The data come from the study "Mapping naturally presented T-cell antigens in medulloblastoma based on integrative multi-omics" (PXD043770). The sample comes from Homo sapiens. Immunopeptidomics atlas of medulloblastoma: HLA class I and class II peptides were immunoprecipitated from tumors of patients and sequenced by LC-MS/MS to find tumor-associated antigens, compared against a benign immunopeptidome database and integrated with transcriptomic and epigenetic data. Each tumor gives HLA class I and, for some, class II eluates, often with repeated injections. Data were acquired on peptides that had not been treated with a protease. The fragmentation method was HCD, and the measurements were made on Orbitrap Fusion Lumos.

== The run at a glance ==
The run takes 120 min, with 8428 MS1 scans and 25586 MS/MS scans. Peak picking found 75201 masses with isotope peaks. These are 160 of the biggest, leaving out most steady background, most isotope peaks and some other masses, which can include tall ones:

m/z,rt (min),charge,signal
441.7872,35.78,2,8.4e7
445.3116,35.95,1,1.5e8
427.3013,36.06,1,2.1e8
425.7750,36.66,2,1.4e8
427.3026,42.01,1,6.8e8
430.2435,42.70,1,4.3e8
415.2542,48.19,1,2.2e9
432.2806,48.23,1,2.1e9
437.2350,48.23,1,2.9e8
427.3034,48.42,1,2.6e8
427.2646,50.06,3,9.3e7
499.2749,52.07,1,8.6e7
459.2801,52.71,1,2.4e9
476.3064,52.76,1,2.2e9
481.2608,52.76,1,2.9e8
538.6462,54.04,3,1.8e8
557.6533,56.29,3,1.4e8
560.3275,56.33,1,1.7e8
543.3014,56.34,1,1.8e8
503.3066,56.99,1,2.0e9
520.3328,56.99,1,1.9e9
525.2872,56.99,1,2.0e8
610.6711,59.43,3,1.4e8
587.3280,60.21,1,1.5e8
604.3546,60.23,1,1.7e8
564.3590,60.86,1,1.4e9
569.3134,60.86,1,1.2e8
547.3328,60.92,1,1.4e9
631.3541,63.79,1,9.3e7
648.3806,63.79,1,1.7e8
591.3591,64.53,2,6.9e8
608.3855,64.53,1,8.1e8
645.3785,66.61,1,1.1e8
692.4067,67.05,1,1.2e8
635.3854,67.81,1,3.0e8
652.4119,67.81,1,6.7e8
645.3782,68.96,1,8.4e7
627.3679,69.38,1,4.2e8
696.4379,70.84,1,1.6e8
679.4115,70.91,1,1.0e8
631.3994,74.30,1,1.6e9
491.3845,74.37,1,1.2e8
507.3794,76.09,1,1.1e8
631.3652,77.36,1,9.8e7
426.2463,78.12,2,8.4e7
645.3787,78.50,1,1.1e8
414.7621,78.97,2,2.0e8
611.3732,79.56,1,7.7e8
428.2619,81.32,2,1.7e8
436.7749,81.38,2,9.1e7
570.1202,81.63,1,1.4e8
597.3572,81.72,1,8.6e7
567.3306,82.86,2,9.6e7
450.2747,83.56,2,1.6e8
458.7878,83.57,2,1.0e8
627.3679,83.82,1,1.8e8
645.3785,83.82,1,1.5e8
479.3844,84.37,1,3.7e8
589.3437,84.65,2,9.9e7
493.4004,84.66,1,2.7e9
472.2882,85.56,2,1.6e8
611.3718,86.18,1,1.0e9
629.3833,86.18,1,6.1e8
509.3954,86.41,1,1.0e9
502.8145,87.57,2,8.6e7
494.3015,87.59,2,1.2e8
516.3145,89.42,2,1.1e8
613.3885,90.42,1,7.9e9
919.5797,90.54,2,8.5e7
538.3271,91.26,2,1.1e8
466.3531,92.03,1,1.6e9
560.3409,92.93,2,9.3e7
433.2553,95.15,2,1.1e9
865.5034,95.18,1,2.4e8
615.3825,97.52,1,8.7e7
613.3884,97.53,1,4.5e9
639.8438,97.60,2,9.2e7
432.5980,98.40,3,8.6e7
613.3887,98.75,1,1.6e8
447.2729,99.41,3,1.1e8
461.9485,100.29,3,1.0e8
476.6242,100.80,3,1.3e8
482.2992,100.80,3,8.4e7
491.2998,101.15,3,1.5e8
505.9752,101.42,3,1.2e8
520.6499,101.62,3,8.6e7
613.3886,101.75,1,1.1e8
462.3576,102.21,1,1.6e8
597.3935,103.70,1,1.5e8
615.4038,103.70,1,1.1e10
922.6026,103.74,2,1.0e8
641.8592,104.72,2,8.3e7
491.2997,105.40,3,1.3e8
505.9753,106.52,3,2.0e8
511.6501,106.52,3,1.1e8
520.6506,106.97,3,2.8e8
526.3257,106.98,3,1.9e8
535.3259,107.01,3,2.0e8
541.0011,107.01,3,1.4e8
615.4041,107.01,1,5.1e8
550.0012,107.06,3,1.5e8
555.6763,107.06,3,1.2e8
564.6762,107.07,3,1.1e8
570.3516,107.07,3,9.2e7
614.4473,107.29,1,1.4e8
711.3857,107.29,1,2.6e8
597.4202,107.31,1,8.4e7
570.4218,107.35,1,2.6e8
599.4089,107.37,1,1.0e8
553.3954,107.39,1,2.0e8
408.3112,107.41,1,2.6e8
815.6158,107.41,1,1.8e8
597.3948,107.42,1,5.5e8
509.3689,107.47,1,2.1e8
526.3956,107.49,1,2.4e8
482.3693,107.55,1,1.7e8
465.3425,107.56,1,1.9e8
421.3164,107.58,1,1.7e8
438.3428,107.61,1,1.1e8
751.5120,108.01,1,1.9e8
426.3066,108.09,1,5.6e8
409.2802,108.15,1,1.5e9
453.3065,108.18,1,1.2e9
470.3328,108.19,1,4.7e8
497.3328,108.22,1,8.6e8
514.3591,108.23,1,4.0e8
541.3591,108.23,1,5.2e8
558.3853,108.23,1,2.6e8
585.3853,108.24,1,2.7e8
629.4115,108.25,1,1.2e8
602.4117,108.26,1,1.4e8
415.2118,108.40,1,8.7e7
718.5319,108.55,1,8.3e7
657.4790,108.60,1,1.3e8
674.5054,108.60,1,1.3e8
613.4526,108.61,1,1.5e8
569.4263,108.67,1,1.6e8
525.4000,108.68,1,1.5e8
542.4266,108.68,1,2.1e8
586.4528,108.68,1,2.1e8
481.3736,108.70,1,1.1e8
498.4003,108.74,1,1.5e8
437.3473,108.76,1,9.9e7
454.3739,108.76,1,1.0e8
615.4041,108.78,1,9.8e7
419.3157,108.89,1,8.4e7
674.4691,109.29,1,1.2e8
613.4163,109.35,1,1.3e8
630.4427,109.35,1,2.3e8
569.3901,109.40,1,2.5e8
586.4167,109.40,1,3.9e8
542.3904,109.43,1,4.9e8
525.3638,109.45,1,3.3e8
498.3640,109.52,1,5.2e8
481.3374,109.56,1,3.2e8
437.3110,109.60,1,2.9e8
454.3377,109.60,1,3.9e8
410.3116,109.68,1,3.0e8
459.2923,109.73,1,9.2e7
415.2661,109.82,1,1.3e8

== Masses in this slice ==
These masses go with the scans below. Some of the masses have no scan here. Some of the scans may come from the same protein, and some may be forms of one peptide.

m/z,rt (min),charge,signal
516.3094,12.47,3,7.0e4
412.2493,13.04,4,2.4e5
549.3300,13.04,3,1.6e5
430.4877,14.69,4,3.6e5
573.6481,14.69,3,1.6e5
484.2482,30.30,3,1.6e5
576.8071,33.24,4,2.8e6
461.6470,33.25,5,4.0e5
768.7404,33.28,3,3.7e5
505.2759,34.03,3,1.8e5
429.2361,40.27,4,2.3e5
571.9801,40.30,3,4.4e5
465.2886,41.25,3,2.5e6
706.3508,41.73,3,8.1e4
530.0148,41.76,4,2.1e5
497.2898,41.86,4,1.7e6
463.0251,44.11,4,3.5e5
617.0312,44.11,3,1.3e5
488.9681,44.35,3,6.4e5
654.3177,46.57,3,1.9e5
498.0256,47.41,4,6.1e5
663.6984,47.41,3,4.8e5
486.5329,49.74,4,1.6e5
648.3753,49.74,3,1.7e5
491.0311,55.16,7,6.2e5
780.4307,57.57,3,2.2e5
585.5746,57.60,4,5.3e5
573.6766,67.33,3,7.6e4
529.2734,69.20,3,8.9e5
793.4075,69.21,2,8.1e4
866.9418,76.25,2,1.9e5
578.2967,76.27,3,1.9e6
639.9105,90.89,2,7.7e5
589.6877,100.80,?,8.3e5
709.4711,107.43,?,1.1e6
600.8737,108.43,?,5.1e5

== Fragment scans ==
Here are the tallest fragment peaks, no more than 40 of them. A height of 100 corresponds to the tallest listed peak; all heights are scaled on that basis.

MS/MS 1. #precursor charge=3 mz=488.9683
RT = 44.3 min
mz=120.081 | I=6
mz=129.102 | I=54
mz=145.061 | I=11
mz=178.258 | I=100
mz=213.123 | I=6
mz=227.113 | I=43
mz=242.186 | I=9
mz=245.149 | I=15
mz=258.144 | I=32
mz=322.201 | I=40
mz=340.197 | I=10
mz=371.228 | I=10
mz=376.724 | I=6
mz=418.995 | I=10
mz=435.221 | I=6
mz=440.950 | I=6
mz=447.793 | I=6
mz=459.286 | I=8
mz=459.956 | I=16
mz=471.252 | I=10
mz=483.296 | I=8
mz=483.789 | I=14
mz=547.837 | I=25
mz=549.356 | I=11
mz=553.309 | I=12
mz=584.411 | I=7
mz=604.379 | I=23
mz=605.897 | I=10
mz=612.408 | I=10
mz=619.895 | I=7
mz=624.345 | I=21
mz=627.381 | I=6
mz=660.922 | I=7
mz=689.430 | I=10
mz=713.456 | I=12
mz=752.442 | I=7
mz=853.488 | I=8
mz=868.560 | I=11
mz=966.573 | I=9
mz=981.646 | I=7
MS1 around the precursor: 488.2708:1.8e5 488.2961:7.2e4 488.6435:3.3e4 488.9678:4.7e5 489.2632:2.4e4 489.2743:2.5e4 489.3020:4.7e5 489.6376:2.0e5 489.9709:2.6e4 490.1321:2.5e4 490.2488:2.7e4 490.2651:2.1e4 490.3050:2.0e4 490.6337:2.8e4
Ions assigned:
227.11 y2
340.20 y3
553.31 y5
624.35 y6
752.44 y7
376.72 y7 2+
853.49 y8
966.57 y9
483.79 y9 2+
547.84 y10 2+
604.38 y11 2+
660.92 y12 2+
440.95 y12 3+
689.43 y13 2+
459.96 y13 3+
145.06 b2
258.14 b3
371.23 b4
612.41 b6
713.46 b7
619.90 b12 2+
447.79 b9-H2O 2+
584.41 a6
483.30 precursor-NH3 3+
242.19 int(LK)
Likeliest peptide: SGLLKLTKANVIHA
Confidence in the match: near certain, 99%
From: Prenylcysteine oxidase 1-like (PCYOX1L, Q8NBM8)

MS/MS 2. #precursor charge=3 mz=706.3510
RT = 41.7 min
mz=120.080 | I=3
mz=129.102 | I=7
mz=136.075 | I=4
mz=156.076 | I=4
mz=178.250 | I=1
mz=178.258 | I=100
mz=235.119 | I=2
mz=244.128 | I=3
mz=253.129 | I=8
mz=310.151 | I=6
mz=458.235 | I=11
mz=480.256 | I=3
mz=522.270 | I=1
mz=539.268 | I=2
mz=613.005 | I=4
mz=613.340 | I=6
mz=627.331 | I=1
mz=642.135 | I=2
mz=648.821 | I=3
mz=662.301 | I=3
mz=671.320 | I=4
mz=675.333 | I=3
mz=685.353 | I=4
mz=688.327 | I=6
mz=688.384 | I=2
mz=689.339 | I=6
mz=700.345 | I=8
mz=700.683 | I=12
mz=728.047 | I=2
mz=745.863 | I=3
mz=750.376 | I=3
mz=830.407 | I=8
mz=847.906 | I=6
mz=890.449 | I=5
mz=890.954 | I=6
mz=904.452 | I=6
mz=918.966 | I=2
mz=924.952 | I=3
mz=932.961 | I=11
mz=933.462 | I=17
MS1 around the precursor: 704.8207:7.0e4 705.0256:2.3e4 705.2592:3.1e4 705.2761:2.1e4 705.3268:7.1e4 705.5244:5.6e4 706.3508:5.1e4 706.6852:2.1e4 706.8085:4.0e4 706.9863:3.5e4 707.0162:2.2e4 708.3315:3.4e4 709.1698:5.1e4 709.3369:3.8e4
Ions assigned:
156.08 y1
253.13 y2
310.15 y3
480.26 y5
627.33 y6
830.41 y16 2+
458.24 b4
745.86 b14 2+
847.91 b16 2+
904.45 b17 2+
932.96 b18 2+
235.12 y2-H2O
120.08 b2-NH3 2+
700.35 precursor-H2O 3+
700.68 precursor-NH3 3+
933.46 b18 2+ 13C
Likeliest peptide: RVSDSRLEASSSQSFGLGPH
Confidence in the match: very likely, 90%
From: Probable carboxypeptidase X1 (CPXM1, Q96SM3)

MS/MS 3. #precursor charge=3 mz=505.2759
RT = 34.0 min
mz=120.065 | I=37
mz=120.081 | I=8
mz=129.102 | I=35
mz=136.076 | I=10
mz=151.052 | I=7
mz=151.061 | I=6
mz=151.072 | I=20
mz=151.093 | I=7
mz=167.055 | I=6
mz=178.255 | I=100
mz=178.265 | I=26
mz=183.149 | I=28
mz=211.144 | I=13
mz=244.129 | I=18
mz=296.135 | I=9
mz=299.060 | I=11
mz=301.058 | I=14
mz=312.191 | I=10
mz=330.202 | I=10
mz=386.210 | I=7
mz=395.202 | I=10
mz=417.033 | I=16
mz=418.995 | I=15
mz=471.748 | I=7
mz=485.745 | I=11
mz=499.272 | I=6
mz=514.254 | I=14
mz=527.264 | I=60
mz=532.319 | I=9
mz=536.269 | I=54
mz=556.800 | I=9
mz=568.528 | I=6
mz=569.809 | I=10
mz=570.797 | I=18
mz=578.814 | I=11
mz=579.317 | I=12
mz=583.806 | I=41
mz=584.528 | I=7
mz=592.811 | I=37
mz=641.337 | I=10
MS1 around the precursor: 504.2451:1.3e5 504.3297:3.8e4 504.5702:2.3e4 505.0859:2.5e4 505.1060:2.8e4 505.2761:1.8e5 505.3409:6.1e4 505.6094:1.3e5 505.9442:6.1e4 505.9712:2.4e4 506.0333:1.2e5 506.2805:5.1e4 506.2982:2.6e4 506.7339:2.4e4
Ions assigned:
120.07 y1
330.20 y3
296.14 b3
395.20 b4
485.75 b9 2+
536.27 b10 2+
592.81 b11 2+
641.34 b12 2+
312.19 y3-H2O
527.26 b10-H2O 2+
583.81 b11-H2O 2+
499.27 precursor-H2O 3+
Likeliest peptide: GTHVIHSTHTLPLT
Confidence in the match: near certain, 99%
From: Latent-transforming growth factor beta-binding protein 1 (LTBP1, Q14766)

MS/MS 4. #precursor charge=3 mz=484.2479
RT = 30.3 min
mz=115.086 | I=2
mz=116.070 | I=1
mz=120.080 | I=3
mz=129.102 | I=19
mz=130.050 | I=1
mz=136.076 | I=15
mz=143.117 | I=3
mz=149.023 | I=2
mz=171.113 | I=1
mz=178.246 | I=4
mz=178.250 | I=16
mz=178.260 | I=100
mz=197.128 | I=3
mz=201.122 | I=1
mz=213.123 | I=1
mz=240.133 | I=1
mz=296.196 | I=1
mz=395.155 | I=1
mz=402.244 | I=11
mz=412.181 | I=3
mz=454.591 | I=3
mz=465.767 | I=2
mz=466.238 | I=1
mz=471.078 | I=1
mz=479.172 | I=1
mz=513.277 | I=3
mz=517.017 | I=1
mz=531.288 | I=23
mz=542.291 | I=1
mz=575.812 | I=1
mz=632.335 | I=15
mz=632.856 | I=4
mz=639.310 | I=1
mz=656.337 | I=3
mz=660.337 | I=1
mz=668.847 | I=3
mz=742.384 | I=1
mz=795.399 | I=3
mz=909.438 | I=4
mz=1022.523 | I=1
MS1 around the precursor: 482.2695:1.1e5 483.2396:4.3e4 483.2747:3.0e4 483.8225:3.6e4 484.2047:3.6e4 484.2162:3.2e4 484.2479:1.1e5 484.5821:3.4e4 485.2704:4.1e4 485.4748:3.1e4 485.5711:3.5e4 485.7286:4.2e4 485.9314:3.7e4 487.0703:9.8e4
Ions assigned:
402.24 y4
531.29 y5
632.34 y6
795.40 y7
909.44 y8
1022.52 y9
575.81 y10 2+
668.85 y12 2+
542.29 b5
656.34 b6
171.11 y2-H2O
513.28 y5-H2O
660.34 y12-NH3 2+
412.18 b4-NH3
639.31 b6-NH3
136.08 immonium Y
Likeliest peptide: NGEKINYTEGRAV
Confidence in the match: near certain, 99%
From: Glucose-6-phosphate isomerase (GPI, P06744)

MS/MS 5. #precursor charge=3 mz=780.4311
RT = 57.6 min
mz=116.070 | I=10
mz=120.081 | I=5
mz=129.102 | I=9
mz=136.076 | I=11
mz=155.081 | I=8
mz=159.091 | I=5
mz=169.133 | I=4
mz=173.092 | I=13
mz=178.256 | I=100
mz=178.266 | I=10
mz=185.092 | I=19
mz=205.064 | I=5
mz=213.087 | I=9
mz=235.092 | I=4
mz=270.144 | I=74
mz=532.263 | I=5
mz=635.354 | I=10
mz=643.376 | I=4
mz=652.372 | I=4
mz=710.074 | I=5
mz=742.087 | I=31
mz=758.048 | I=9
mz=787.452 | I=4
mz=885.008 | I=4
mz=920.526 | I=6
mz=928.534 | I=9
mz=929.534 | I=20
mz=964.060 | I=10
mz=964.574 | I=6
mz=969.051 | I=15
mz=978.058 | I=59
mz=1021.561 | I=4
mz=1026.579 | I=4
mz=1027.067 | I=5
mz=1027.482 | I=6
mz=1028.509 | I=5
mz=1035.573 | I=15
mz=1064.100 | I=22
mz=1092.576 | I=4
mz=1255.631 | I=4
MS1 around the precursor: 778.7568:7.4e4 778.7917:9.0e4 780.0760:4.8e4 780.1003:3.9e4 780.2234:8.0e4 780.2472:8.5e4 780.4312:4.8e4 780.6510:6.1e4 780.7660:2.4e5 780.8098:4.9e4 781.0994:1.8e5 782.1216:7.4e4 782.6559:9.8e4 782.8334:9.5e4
Ions assigned:
116.07 y1
173.09 y2
270.14 y3
652.37 y7
928.53 y17 2+
1064.10 y20 2+
742.09 y21 3+
213.09 b2
1028.51 b10
1035.57 b19 2+
155.08 y2-H2O
1027.07 b19-NH3 2+
185.09 a2
136.08 immonium Y
Likeliest peptide: DPPSSPVKGYRIVYKPVSVPGP
Confidence in the match: very likely, 90%
From: Collagen alpha-1(XIV) chain (COL14A1, Q05707)

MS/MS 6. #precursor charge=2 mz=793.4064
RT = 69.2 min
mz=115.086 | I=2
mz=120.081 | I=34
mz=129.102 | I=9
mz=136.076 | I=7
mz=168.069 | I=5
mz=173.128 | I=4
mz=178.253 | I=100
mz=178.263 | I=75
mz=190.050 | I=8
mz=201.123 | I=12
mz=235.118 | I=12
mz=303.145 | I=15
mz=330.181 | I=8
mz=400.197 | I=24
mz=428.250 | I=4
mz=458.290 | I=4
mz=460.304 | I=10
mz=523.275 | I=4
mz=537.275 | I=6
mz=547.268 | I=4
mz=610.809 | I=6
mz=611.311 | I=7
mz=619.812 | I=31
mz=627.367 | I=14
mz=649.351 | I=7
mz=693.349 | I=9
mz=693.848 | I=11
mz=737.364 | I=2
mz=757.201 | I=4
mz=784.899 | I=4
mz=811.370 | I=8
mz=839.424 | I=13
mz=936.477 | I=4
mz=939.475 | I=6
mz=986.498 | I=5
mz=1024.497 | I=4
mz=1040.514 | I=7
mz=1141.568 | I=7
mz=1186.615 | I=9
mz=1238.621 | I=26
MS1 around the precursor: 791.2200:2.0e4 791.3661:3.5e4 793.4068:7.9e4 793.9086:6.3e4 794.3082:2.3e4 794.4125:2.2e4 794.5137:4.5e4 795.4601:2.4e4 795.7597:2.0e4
Ions assigned:
303.15 y2
400.20 y3
547.27 y4
811.37 y6
939.48 y7
1040.51 y8
1141.57 y9
1238.62 y10
619.81 y10 2+
693.35 y11 2+
201.12 b2
1186.62 b10
610.81 y10-H2O 2+
330.18 b3-H2O
173.13 a2
784.90 precursor-NH3 2+
235.12 int(PH)
428.25 int(PTTK)
120.08 immonium F
136.08 immonium Y
611.31 y10-H2O 2+ 13C
693.85 y11 2+ 13C
Likeliest peptide: LSFPTTKTYFPHF
Confidence in the match: near certain, 99%
From: Hemoglobin subunit alpha (HBA1, P69905) (or a close relative)

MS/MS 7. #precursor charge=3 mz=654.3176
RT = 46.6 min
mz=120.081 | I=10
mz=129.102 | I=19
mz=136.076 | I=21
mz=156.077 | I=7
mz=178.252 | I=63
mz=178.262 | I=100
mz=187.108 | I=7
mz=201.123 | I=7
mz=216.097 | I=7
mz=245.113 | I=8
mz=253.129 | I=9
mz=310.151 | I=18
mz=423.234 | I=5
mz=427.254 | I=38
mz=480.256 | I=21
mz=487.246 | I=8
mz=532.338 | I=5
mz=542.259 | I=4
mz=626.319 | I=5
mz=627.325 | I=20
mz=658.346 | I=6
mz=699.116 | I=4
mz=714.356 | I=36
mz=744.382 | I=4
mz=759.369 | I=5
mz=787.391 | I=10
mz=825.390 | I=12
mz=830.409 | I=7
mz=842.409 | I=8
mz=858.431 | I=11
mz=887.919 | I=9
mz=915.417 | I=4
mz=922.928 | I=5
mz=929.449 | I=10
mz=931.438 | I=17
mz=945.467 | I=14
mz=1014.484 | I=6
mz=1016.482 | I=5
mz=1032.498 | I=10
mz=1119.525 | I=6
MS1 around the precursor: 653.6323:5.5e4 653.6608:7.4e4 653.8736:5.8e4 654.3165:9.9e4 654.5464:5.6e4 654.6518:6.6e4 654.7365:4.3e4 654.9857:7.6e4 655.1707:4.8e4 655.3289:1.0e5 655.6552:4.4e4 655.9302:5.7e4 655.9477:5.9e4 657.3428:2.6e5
Relative to scan 2, the neutral mass is about 156.10 Da lighter. Recurring here: that scan's y1, y2, y3, y5, y6 and y16 2+.
Ions assigned:
156.08 y1
253.13 y2
310.15 y3
423.23 y4
480.26 y5
627.33 y6
714.36 y7
842.41 y8
929.45 y9
1016.48 y10
830.41 y16 2+
887.92 y17 2+
931.44 y18 2+
187.11 b2
658.35 b6
787.39 b7
858.43 b8
945.47 b9
1032.50 b10
1119.53 b11
825.39 y8-NH3
922.93 y18-NH3 2+
1014.48 b10-H2O
216.10 int(SQ)
120.08 immonium F
Likeliest peptide: VSDSRLEASSSQSFGLGPH
Confidence in the match: near certain, 99%
From: Probable carboxypeptidase X1 (CPXM1, Q96SM3)

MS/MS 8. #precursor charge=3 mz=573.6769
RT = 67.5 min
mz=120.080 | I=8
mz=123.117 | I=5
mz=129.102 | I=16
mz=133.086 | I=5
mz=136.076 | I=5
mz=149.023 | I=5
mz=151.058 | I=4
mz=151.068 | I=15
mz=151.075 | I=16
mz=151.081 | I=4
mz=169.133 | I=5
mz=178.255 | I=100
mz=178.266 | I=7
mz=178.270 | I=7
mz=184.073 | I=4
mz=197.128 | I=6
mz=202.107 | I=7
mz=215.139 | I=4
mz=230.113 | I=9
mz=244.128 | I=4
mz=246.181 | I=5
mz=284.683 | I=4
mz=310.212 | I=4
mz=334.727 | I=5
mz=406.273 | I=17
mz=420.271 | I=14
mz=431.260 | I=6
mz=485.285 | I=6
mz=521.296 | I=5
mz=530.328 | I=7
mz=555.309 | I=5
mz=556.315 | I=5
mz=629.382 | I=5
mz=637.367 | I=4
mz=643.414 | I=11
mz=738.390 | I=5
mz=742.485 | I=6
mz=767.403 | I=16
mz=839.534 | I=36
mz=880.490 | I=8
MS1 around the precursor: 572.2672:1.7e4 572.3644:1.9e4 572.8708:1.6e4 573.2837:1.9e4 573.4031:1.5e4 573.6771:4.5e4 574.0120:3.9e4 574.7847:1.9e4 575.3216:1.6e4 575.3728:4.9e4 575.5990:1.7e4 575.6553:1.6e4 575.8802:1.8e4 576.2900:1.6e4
Ions assigned:
431.26 y4
530.33 y5
643.41 y6
742.49 y7
839.53 y8
420.27 y8 2+
244.13 b2
767.40 b7
880.49 b8
129.10 y1-H2O
151.08 y3-NH3 2+
310.21 int(IPV)
637.37 int(PQLQGI)
Likeliest peptide: DKPQLQGIPVLVLGNK
Confidence in the match: very likely, 90%
From: ADP-ribosylation factor-like protein 8A (ARL8A, Q96BM9) (or a close relative)

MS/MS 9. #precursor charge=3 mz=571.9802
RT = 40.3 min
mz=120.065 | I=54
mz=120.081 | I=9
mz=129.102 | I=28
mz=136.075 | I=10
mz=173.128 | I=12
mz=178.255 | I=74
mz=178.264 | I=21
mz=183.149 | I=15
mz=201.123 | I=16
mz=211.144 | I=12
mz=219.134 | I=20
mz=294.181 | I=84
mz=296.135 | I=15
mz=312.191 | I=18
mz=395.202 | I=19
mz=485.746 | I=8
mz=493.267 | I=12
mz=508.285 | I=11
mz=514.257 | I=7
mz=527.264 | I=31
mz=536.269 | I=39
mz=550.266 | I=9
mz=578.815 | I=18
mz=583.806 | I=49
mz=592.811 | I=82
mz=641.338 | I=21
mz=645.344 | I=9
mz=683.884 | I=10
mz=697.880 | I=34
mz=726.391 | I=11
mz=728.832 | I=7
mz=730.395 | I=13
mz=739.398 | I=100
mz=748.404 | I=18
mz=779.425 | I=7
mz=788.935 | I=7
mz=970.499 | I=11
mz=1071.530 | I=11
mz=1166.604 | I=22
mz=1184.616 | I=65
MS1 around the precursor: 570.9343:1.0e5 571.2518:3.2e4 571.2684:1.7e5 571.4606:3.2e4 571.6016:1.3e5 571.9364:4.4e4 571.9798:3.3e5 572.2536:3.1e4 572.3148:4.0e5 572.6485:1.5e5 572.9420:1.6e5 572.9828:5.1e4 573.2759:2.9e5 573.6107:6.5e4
Relative to scan 3, the neutral mass is about 200.11 Da heavier. Shared peaks include scan 3's b3, b4, b9 2+, b10 2+, b11 2+, b12 2+ and y1.
Ions assigned:
120.07 y1
219.13 y2
296.14 b3
395.20 b4
508.29 b5
645.34 b6
485.75 b9 2+
1071.53 b10
536.27 b10 2+
1184.62 b11
592.81 b11 2+
641.34 b12 2+
697.88 b13 2+
748.40 b14 2+
201.12 y2-H2O
527.26 b10-H2O 2+
1166.60 b11-H2O
583.81 b11-H2O 2+
739.40 b14-H2O 2+
788.94 b15-H2O 2+
183.15 int(LP-CO)
211.14 int(LP)
294.18 int(TLP-H2O)
312.19 int(TLP)
Likeliest peptide: GTHVIHSTHTLPLTVT
Confidence in the match: near certain, 99%
From: Latent-transforming growth factor beta-binding protein 1 (LTBP1, Q14766)

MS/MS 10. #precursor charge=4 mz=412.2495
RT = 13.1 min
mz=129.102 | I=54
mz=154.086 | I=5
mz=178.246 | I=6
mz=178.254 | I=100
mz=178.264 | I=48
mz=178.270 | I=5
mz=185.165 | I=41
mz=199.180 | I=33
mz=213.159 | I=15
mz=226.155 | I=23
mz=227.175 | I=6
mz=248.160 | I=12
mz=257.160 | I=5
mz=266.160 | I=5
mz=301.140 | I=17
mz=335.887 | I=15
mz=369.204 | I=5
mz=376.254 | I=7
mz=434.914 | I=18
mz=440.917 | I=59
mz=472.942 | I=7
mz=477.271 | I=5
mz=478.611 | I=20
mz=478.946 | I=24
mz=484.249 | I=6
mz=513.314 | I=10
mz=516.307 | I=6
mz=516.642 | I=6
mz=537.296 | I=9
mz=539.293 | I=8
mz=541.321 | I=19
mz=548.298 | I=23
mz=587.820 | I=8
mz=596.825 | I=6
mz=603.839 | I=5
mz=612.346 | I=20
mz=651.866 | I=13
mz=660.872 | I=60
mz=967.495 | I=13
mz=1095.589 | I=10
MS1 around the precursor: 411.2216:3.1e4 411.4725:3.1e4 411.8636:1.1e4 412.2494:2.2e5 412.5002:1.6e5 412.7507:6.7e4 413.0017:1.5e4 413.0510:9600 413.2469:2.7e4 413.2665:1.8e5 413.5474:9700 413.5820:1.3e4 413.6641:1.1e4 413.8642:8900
Ions assigned:
248.16 y2
376.25 y3
513.31 y4
257.16 y4 2+
369.20 y6 2+
967.50 y8
484.25 y8 2+
1095.59 y9
548.30 y9 2+
612.35 y10 2+
660.87 y11 2+
440.92 y11 3+
478.61 y12 3+
516.31 y13 3+
213.16 b2
129.10 y1-H2O
539.29 y9-H2O 2+
651.87 y11-H2O 2+
185.17 a2
199.18 int(LL-CO)
226.16 int(PK)
227.18 int(LL)
266.16 int(HK)
478.95 y12 3+ 13C
516.64 y13 3+ 13C
Likeliest peptide: VLLPKKTESHHKTK
Confidence in the match: near certain, 99%
From: Histone H2A type 1-J (H2AC14, Q99878)

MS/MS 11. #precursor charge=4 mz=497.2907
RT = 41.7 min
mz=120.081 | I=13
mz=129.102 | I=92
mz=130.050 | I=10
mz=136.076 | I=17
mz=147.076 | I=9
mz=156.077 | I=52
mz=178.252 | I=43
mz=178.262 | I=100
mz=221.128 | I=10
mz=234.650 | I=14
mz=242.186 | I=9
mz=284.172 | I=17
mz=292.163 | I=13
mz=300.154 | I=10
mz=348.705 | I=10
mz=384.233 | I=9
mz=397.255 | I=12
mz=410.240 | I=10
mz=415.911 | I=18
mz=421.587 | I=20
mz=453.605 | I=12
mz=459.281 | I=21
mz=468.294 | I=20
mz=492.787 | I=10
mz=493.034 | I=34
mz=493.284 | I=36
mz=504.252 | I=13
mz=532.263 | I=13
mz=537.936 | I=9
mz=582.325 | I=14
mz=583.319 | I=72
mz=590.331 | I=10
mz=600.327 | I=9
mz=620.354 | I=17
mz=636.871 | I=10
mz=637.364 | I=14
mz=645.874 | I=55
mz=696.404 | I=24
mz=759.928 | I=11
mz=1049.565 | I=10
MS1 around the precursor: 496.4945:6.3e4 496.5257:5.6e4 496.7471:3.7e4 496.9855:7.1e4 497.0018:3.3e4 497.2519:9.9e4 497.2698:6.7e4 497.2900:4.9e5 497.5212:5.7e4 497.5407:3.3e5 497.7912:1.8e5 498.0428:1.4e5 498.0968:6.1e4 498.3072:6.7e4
Ions assigned:
156.08 y1
284.17 y2
397.26 y3
468.29 y4
234.65 y4 2+
583.32 y5
292.16 y5 2+
696.40 y6
348.71 y6 2+
582.33 y15 3+
242.19 b2
590.33 b5
410.24 b7 2+
645.87 b11 2+
759.93 b13 2+
636.87 b11-H2O 2+
637.36 b11-NH3 2+
492.79 precursor-H2O 4+
493.03 precursor-NH3 4+
300.15 int(LDA)
136.08 immonium Y
493.28 precursor-NH3 4+ 13C
Likeliest peptide: KLNAYKTKETLLDAIKH
Confidence in the match: near certain, 99%
From: Collagen alpha-1(XIV) chain (COL14A1, Q05707)

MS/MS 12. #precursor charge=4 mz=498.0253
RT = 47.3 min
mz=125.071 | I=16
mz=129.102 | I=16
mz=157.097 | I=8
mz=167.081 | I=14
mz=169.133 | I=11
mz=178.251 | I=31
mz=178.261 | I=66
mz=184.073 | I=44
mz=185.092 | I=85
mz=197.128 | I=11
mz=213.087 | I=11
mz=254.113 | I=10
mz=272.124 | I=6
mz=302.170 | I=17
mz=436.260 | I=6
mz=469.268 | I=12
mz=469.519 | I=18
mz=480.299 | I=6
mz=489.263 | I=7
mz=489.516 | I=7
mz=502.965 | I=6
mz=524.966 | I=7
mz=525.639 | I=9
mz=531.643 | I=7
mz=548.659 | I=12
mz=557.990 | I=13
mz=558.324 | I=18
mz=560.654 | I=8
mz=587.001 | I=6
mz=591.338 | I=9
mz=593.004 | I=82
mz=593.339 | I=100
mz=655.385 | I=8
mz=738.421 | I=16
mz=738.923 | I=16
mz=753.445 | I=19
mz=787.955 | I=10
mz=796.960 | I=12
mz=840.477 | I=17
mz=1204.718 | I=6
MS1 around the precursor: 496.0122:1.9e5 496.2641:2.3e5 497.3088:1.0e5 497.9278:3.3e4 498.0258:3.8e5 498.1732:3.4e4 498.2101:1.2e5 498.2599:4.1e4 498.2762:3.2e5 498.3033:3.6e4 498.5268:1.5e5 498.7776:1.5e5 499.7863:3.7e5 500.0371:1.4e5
Compared with scan 5, the neutral mass is about 350.20 Da lighter. The peaks in common include scan 5's b2. Moved by the same mass, divided by the ion's charge: that scan's y7 to 302.17 (y3 here), y17 2+ to 753.45 (y13 2+ here).
Ions assigned:
302.17 y3
591.34 y10 2+
655.39 y11 2+
753.45 y13 2+
796.96 y14 2+
531.64 y14 3+
840.48 y15 2+
560.65 y15 3+
593.00 y16 3+
469.27 y17 4+
213.09 b2
787.96 y14-H2O 2+
185.09 a2
169.13 int(PV-CO)
197.13 int(PV)
254.11 int(PSS-H2O)
272.12 int(PSS)
469.52 y17 4+ 13C
593.34 y16 3+ 13C
Likeliest peptide: DPPSSPVKGYRIVYKPVS
Confidence in the match: very likely, 90%
From: Collagen alpha-1(XIV) chain (COL14A1, Q05707)

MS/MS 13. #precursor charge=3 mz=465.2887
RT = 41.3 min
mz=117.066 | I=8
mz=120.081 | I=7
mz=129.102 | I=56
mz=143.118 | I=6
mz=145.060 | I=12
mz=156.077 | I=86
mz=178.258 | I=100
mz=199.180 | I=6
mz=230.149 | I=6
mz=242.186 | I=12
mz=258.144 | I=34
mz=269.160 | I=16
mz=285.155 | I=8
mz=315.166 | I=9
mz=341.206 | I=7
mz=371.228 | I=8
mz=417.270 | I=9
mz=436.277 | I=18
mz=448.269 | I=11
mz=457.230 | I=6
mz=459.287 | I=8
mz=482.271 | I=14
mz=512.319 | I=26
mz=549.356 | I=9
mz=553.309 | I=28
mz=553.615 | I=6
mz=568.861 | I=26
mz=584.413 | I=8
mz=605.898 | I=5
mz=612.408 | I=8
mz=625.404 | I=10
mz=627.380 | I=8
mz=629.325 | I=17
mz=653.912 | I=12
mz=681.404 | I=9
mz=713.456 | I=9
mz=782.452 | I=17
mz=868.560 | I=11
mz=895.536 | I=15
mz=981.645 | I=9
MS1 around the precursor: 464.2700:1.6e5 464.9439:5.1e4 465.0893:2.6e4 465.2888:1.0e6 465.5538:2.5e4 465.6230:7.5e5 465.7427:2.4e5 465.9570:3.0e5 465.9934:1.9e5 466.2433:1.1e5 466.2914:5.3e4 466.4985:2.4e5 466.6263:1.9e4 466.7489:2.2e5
Compared with scan 1, the neutral mass is about 71.04 Da lighter. Recurring here: that scan's b2, b3, b4, b6 and b7. Moved by the same mass: that scan's y2 to 156.08 (y1 here), y3 to 269.16 (y2 here), y5 to 482.27 (y4 here), y6 to 553.31 (y5 here), y7 to 681.40 (y6 here).
Ions assigned:
156.08 y1
269.16 y2
482.27 y4
553.31 y5
681.40 y6
341.21 y6 2+
782.45 y7
895.54 y8
448.27 y8 2+
512.32 y9 2+
568.86 y10 2+
625.40 y11 2+
417.27 y11 3+
653.91 y12 2+
436.28 y12 3+
145.06 b2
258.14 b3
371.23 b4
612.41 b6
713.46 b7
117.07 a2
230.15 a3
584.41 a6
459.29 precursor-H2O 3+
242.19 int(LK)
285.16 int(ANV)
Likeliest peptide: SGLLKLTKANVIH
Confidence in the match: near certain, 99%
From: Prenylcysteine oxidase 1-like (PCYOX1L, Q8NBM8)

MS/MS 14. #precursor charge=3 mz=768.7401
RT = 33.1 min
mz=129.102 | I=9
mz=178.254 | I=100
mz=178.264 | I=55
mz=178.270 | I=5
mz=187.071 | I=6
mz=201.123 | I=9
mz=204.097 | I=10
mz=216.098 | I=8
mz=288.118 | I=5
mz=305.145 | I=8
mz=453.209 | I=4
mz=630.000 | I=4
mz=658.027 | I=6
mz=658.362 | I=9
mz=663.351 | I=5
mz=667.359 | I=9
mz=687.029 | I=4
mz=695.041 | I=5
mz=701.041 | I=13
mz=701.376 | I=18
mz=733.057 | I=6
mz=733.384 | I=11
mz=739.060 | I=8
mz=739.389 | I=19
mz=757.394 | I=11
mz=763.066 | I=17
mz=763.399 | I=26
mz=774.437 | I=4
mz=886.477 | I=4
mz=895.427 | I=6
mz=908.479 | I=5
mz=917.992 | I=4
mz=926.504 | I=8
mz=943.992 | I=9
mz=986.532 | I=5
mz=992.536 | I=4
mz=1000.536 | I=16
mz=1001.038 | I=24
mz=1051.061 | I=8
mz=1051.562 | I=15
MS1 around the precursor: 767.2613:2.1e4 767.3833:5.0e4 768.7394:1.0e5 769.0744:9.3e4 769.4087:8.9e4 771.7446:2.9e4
Ions assigned:
204.10 y2
305.15 y3
926.50 y19 2+
453.21 b4
895.43 b9
908.48 b18 2+
943.99 b19 2+
1000.54 b20 2+
1051.06 b21 2+
187.07 y2-NH3
288.12 y3-NH3
917.99 y19-NH3 2+
757.39 b15-NH3 2+
201.12 a2
763.07 precursor-NH3 3+
216.10 int(GSA)
763.40 precursor-NH3 3+ 13C
1001.04 b20 2+ 13C
1051.56 b21 2+ 13C
Likeliest peptide: DLSHGSAQVKGHGKKVADALTNA
Confidence in the match: very likely, 90%
From: Hemoglobin subunit alpha (HBA1, P69905) (or a close relative)

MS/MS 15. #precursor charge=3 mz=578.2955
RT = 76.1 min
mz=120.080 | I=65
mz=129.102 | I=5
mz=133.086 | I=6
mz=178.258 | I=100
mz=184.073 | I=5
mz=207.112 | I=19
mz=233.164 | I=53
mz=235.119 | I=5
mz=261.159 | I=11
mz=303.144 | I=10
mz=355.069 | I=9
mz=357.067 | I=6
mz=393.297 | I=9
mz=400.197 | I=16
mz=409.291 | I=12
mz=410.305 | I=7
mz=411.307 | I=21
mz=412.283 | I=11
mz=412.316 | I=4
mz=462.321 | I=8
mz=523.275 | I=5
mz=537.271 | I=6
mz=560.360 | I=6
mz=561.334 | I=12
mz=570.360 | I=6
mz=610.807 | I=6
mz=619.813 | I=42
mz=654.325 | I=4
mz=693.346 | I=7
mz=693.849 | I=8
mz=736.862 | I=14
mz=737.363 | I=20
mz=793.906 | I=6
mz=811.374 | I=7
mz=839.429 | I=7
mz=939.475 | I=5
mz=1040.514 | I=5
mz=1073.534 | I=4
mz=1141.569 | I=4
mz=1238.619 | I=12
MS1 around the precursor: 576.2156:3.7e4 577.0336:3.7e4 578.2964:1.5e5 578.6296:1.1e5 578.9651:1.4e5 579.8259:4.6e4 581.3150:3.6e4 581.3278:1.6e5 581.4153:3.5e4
Compared with scan 6, this peptide measures about 147.07 Da heavier. The peaks in common include that scan's y3, y6, y7, y8, y9, y10, y10 2+ and y11 2+.
Ions assigned:
303.14 y2
400.20 y3
811.37 y6
939.48 y7
1040.51 y8
1141.57 y9
1238.62 y10
619.81 y10 2+
693.35 y11 2+
736.86 y12 2+
261.16 b2
610.81 y10-H2O 2+
233.16 a2
235.12 int(PH)
120.08 immonium F
693.85 y11 2+ 13C
737.36 y12 2+ 13C
Likeliest peptide: FLSFPTTKTYFPHF
Confidence in the match: near certain, 99%
From: Hemoglobin subunit alpha (HBA1, P69905) (or a close relative)

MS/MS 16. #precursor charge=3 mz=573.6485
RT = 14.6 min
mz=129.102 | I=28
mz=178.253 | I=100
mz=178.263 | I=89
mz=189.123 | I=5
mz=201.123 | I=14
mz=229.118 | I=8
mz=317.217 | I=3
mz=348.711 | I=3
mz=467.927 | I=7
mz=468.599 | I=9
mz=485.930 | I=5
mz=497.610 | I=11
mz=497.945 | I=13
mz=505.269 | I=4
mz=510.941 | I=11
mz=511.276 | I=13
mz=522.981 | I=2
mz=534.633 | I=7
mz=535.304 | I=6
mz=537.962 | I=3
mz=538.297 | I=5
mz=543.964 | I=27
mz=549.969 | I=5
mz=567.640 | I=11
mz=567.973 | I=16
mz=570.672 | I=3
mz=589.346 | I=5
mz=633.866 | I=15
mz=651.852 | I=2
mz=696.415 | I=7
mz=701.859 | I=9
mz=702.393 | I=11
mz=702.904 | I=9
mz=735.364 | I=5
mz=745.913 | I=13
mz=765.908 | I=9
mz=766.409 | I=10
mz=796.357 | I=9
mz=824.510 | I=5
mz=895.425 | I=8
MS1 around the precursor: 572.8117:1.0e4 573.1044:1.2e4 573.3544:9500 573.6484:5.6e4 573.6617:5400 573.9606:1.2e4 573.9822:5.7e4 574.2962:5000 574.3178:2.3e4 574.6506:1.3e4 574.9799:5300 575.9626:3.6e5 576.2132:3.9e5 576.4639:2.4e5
Ions assigned:
189.12 y2
317.22 y3
696.42 y7
348.71 y7 2+
824.51 y8
633.87 y13 2+
702.39 y14 2+
468.60 y14 3+
745.91 y15 2+
497.61 y15 3+
535.30 y16 3+
229.12 b2
796.36 b8
895.43 b9
701.86 b14 2+
765.91 b15 2+
201.12 a2
567.64 precursor-H2O 3+
567.97 precursor-NH3 3+
497.95 y15 3+ 13C
766.41 b15 2+ 13C
Likeliest peptide: DLSHGSAQVKGHGKKVA
Confidence in the match: near certain, 99%
From: Hemoglobin subunit alpha (HBA1, P69905) (or a close relative)

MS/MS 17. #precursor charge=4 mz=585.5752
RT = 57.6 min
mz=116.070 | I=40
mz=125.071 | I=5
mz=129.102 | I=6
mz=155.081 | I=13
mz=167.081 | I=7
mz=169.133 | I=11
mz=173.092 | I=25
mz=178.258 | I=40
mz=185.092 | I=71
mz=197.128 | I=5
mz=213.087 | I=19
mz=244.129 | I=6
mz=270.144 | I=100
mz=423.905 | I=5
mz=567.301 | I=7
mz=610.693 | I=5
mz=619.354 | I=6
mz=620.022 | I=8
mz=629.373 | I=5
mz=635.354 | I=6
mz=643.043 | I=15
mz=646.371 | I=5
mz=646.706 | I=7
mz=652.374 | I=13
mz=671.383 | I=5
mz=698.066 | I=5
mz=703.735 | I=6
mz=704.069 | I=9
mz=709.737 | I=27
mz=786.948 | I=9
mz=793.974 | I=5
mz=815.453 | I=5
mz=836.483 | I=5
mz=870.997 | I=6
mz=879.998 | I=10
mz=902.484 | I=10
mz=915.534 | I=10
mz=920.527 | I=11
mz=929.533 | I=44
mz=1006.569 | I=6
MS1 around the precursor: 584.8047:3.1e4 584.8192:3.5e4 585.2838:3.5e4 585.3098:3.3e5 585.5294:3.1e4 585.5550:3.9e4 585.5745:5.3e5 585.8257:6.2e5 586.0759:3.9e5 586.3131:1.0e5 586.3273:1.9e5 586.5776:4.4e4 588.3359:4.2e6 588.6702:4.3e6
The same neutral mass as scan 5, in a different charge state and at about the same time. Shared peaks include scan 5's b2, y1, y2 and y3.
Ions assigned:
116.07 y1
173.09 y2
270.14 y3
709.74 y20 3+
213.09 b2
155.08 y2-H2O
1006.57 y19-H2O 2+
185.09 a2
169.13 int(PV-CO)
197.13 int(PV)
Likeliest peptide: DPPSSPVKGYRIVYKPVSVPGP
Confidence in the match: very likely, 90%
From: Collagen alpha-1(XIV) chain (COL14A1, Q05707)

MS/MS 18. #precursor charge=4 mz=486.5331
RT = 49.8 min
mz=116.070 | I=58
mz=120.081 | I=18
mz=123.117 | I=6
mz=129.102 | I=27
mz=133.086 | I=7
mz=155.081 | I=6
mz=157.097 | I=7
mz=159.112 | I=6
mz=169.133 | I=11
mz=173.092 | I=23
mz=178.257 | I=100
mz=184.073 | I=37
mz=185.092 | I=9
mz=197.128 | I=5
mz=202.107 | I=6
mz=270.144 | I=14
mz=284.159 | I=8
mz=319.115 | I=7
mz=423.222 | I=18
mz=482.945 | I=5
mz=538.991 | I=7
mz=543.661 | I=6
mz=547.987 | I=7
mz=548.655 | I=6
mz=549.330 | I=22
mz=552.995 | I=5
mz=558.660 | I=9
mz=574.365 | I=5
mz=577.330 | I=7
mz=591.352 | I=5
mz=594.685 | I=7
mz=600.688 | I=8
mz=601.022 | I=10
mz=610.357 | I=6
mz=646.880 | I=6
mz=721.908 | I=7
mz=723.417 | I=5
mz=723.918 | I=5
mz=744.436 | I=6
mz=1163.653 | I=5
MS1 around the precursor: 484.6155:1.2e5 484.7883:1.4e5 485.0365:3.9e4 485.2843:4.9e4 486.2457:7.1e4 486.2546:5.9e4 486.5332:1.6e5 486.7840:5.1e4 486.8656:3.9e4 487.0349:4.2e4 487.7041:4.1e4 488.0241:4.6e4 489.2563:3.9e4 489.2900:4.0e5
Against scan 5, this peptide measures about 396.17 Da lighter. Recurring here: that scan's y1, y2 and y3.
Ions assigned:
116.07 y1
173.09 y2
270.14 y3
185.09 b2
284.16 b3
1163.65 b10
744.44 b13 2+
558.66 b15 3+
155.08 y2-H2O
157.10 a2
Likeliest peptide: SPVKGYRIVYKPVSVPGP
Confidence in the match: very likely, 90%
From: Collagen alpha-1(XIV) chain (COL14A1, Q05707)

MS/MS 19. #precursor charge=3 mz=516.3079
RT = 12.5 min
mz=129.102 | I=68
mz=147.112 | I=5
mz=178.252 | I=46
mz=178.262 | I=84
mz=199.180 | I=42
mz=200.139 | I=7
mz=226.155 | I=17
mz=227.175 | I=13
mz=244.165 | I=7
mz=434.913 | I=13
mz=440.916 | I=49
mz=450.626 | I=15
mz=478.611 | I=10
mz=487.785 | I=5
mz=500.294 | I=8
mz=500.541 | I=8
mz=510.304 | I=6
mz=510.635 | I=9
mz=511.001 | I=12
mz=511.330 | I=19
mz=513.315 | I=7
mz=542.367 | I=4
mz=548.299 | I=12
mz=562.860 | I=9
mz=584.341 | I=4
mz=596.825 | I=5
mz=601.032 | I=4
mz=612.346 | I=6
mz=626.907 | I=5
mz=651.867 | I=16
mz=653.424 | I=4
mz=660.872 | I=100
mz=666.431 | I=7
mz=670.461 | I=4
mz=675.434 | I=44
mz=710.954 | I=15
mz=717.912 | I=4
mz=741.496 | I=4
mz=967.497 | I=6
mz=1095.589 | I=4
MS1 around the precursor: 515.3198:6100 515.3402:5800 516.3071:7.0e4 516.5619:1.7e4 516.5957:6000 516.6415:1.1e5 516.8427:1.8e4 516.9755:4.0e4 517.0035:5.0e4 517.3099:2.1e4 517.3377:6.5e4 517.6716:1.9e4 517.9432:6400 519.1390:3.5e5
Against scan 10, this peptide measures about 99.07 Da lighter. Recurring here: scan 10's y4, y8, y9, y9 2+, y10 2+, y11 2+, y11 3+ and y12 3+.
Ions assigned:
147.11 y1
513.32 y4
967.50 y8
1095.59 y9
548.30 y9 2+
612.35 y10 2+
660.87 y11 2+
440.92 y11 3+
478.61 y12 3+
227.18 b2
129.10 y1-H2O
651.87 y11-H2O 2+
199.18 a2
510.30 precursor-H2O 3+
510.64 precursor-NH3 3+
584.34 int(PKKTE)
Likeliest peptide: LLPKKTESHHKTK
Confidence in the match: near certain, 99%
From: Histone H2A type 1-J (H2AC14, Q99878)

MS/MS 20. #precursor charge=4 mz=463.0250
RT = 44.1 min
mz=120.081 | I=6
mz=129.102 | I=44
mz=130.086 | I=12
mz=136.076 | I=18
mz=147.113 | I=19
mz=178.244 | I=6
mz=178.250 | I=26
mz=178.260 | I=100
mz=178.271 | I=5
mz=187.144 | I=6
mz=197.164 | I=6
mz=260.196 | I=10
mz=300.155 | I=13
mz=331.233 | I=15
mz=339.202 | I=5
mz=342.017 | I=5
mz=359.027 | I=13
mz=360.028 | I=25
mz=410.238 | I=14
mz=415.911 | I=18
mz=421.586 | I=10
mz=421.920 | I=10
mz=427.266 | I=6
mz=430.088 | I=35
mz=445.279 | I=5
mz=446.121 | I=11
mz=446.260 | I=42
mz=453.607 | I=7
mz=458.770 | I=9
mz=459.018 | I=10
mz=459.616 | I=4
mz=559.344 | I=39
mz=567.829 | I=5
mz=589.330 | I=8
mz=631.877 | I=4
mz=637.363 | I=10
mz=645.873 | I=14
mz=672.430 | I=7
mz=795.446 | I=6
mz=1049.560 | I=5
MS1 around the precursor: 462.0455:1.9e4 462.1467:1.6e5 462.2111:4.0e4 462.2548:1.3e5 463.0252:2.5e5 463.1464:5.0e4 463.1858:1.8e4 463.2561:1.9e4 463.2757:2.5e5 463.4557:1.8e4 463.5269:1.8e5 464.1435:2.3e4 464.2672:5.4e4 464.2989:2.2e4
Compared with scan 11, the neutral mass is about 137.06 Da lighter. Recurring here: scan 11's b7 2+ and b11 2+. Shifted by that mass: that scan's y2 to 147.11 (y1 here), y3 to 260.20 (y2 here), y4 to 331.23 (y3 here), y5 to 446.26 (y4 here), y6 to 559.34 (y5 here).
Ions assigned:
147.11 y1
260.20 y2
331.23 y3
446.26 y4
559.34 y5
672.43 y6
427.27 b4
410.24 b7 2+
589.33 b10 2+
645.87 b11 2+
795.45 b14 2+
129.10 y1-H2O
130.09 y1-NH3
339.20 b3-NH3
637.36 b11-NH3 2+
458.77 precursor-NH3 4+
300.16 int(LDA)
136.08 immonium Y
459.02 precursor-NH3 4+ 13C
Likeliest peptide: KLNAYKTKETLLDAIK
Confidence in the match: near certain, 99%
From: Collagen alpha-1(XIV) chain (COL14A1, Q05707)

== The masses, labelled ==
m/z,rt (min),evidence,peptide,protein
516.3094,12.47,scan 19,LLPKKTESHHKTK,H2AC14
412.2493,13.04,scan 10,VLLPKKTESHHKTK,H2AC14
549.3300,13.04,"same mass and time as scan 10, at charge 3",VLLPKKTESHHKTK,H2AC14
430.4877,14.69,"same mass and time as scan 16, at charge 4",DLSHGSAQVKGHGKKVA,HBA1 (or a close relative)
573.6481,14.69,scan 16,DLSHGSAQVKGHGKKVA,HBA1 (or a close relative)
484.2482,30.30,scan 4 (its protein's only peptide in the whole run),NGEKINYTEGRAV,GPI (rests on one peptide)
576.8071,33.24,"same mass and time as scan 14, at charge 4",DLSHGSAQVKGHGKKVADALTNA,HBA1 (or a close relative)
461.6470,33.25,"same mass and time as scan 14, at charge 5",DLSHGSAQVKGHGKKVADALTNA,HBA1 (or a close relative)
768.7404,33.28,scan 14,DLSHGSAQVKGHGKKVADALTNA,HBA1 (or a close relative)
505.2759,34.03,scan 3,GTHVIHSTHTLPLT,LTBP1
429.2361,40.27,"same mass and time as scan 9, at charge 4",GTHVIHSTHTLPLTVT,LTBP1
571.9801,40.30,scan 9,GTHVIHSTHTLPLTVT,LTBP1
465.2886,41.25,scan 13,SGLLKLTKANVIH,PCYOX1L
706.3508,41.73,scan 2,RVSDSRLEASSSQSFGLGPH,CPXM1
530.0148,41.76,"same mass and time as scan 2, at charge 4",RVSDSRLEASSSQSFGLGPH,CPXM1
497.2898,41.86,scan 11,KLNAYKTKETLLDAIKH,COL14A1
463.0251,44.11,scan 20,KLNAYKTKETLLDAIK,COL14A1
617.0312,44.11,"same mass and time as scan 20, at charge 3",KLNAYKTKETLLDAIK,COL14A1
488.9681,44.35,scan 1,SGLLKLTKANVIHA,PCYOX1L
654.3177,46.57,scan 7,VSDSRLEASSSQSFGLGPH,CPXM1
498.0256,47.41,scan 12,DPPSSPVKGYRIVYKPVS,COL14A1
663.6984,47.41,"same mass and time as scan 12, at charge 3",DPPSSPVKGYRIVYKPVS,COL14A1
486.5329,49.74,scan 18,SPVKGYRIVYKPVSVPGP,COL14A1
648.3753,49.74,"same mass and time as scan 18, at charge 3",SPVKGYRIVYKPVSVPGP,COL14A1
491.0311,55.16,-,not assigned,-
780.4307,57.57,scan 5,DPPSSPVKGYRIVYKPVSVPGP,COL14A1
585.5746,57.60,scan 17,DPPSSPVKGYRIVYKPVSVPGP,COL14A1
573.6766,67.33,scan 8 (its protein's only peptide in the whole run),DKPQLQGIPVLVLGNK,ARL8A (or a close relative) (rests on one peptide)
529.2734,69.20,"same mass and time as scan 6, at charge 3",LSFPTTKTYFPHF,HBA1 (or a close relative)
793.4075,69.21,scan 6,LSFPTTKTYFPHF,HBA1 (or a close relative)
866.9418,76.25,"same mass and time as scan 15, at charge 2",FLSFPTTKTYFPHF,HBA1 (or a close relative)
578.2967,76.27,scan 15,FLSFPTTKTYFPHF,HBA1 (or a close relative)
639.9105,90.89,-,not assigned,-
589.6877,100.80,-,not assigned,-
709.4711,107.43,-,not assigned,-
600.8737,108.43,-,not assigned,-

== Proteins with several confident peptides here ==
- Scans 1 and 13: 2 peptides of Prenylcysteine oxidase 1-like (PCYOX1L, Q8NBM8). These scans cover residues 251-264 of its 494 residues.
- Scans 2 and 7: 2 peptides of Probable carboxypeptidase X1 (CPXM1, Q96SM3). These scans cover residues 124-143 of its 734 residues.
- Scans 3 and 9: 2 peptides of Latent-transforming growth factor beta-binding protein 1 (LTBP1, Q14766). These scans cover residues 454-469 of its 1721 residues.
- Scans 5, 11, 12, 17, 18 and 20: 5 peptides of Collagen alpha-1(XIV) chain (COL14A1, Q05707). These scans cover residues 850-871 and 1086-1102 of its 1796 residues.
- Scans 6, 14, 15 and 16: 4 peptides of Hemoglobin subunit alpha (HBA1, P69905). These scans cover residues 34-70 of its 142 residues.
- Scans 10 and 19: 2 peptides of Histone H2A type 1-J (H2AC14, Q99878). These scans cover residues 115-128 of its 128 residues.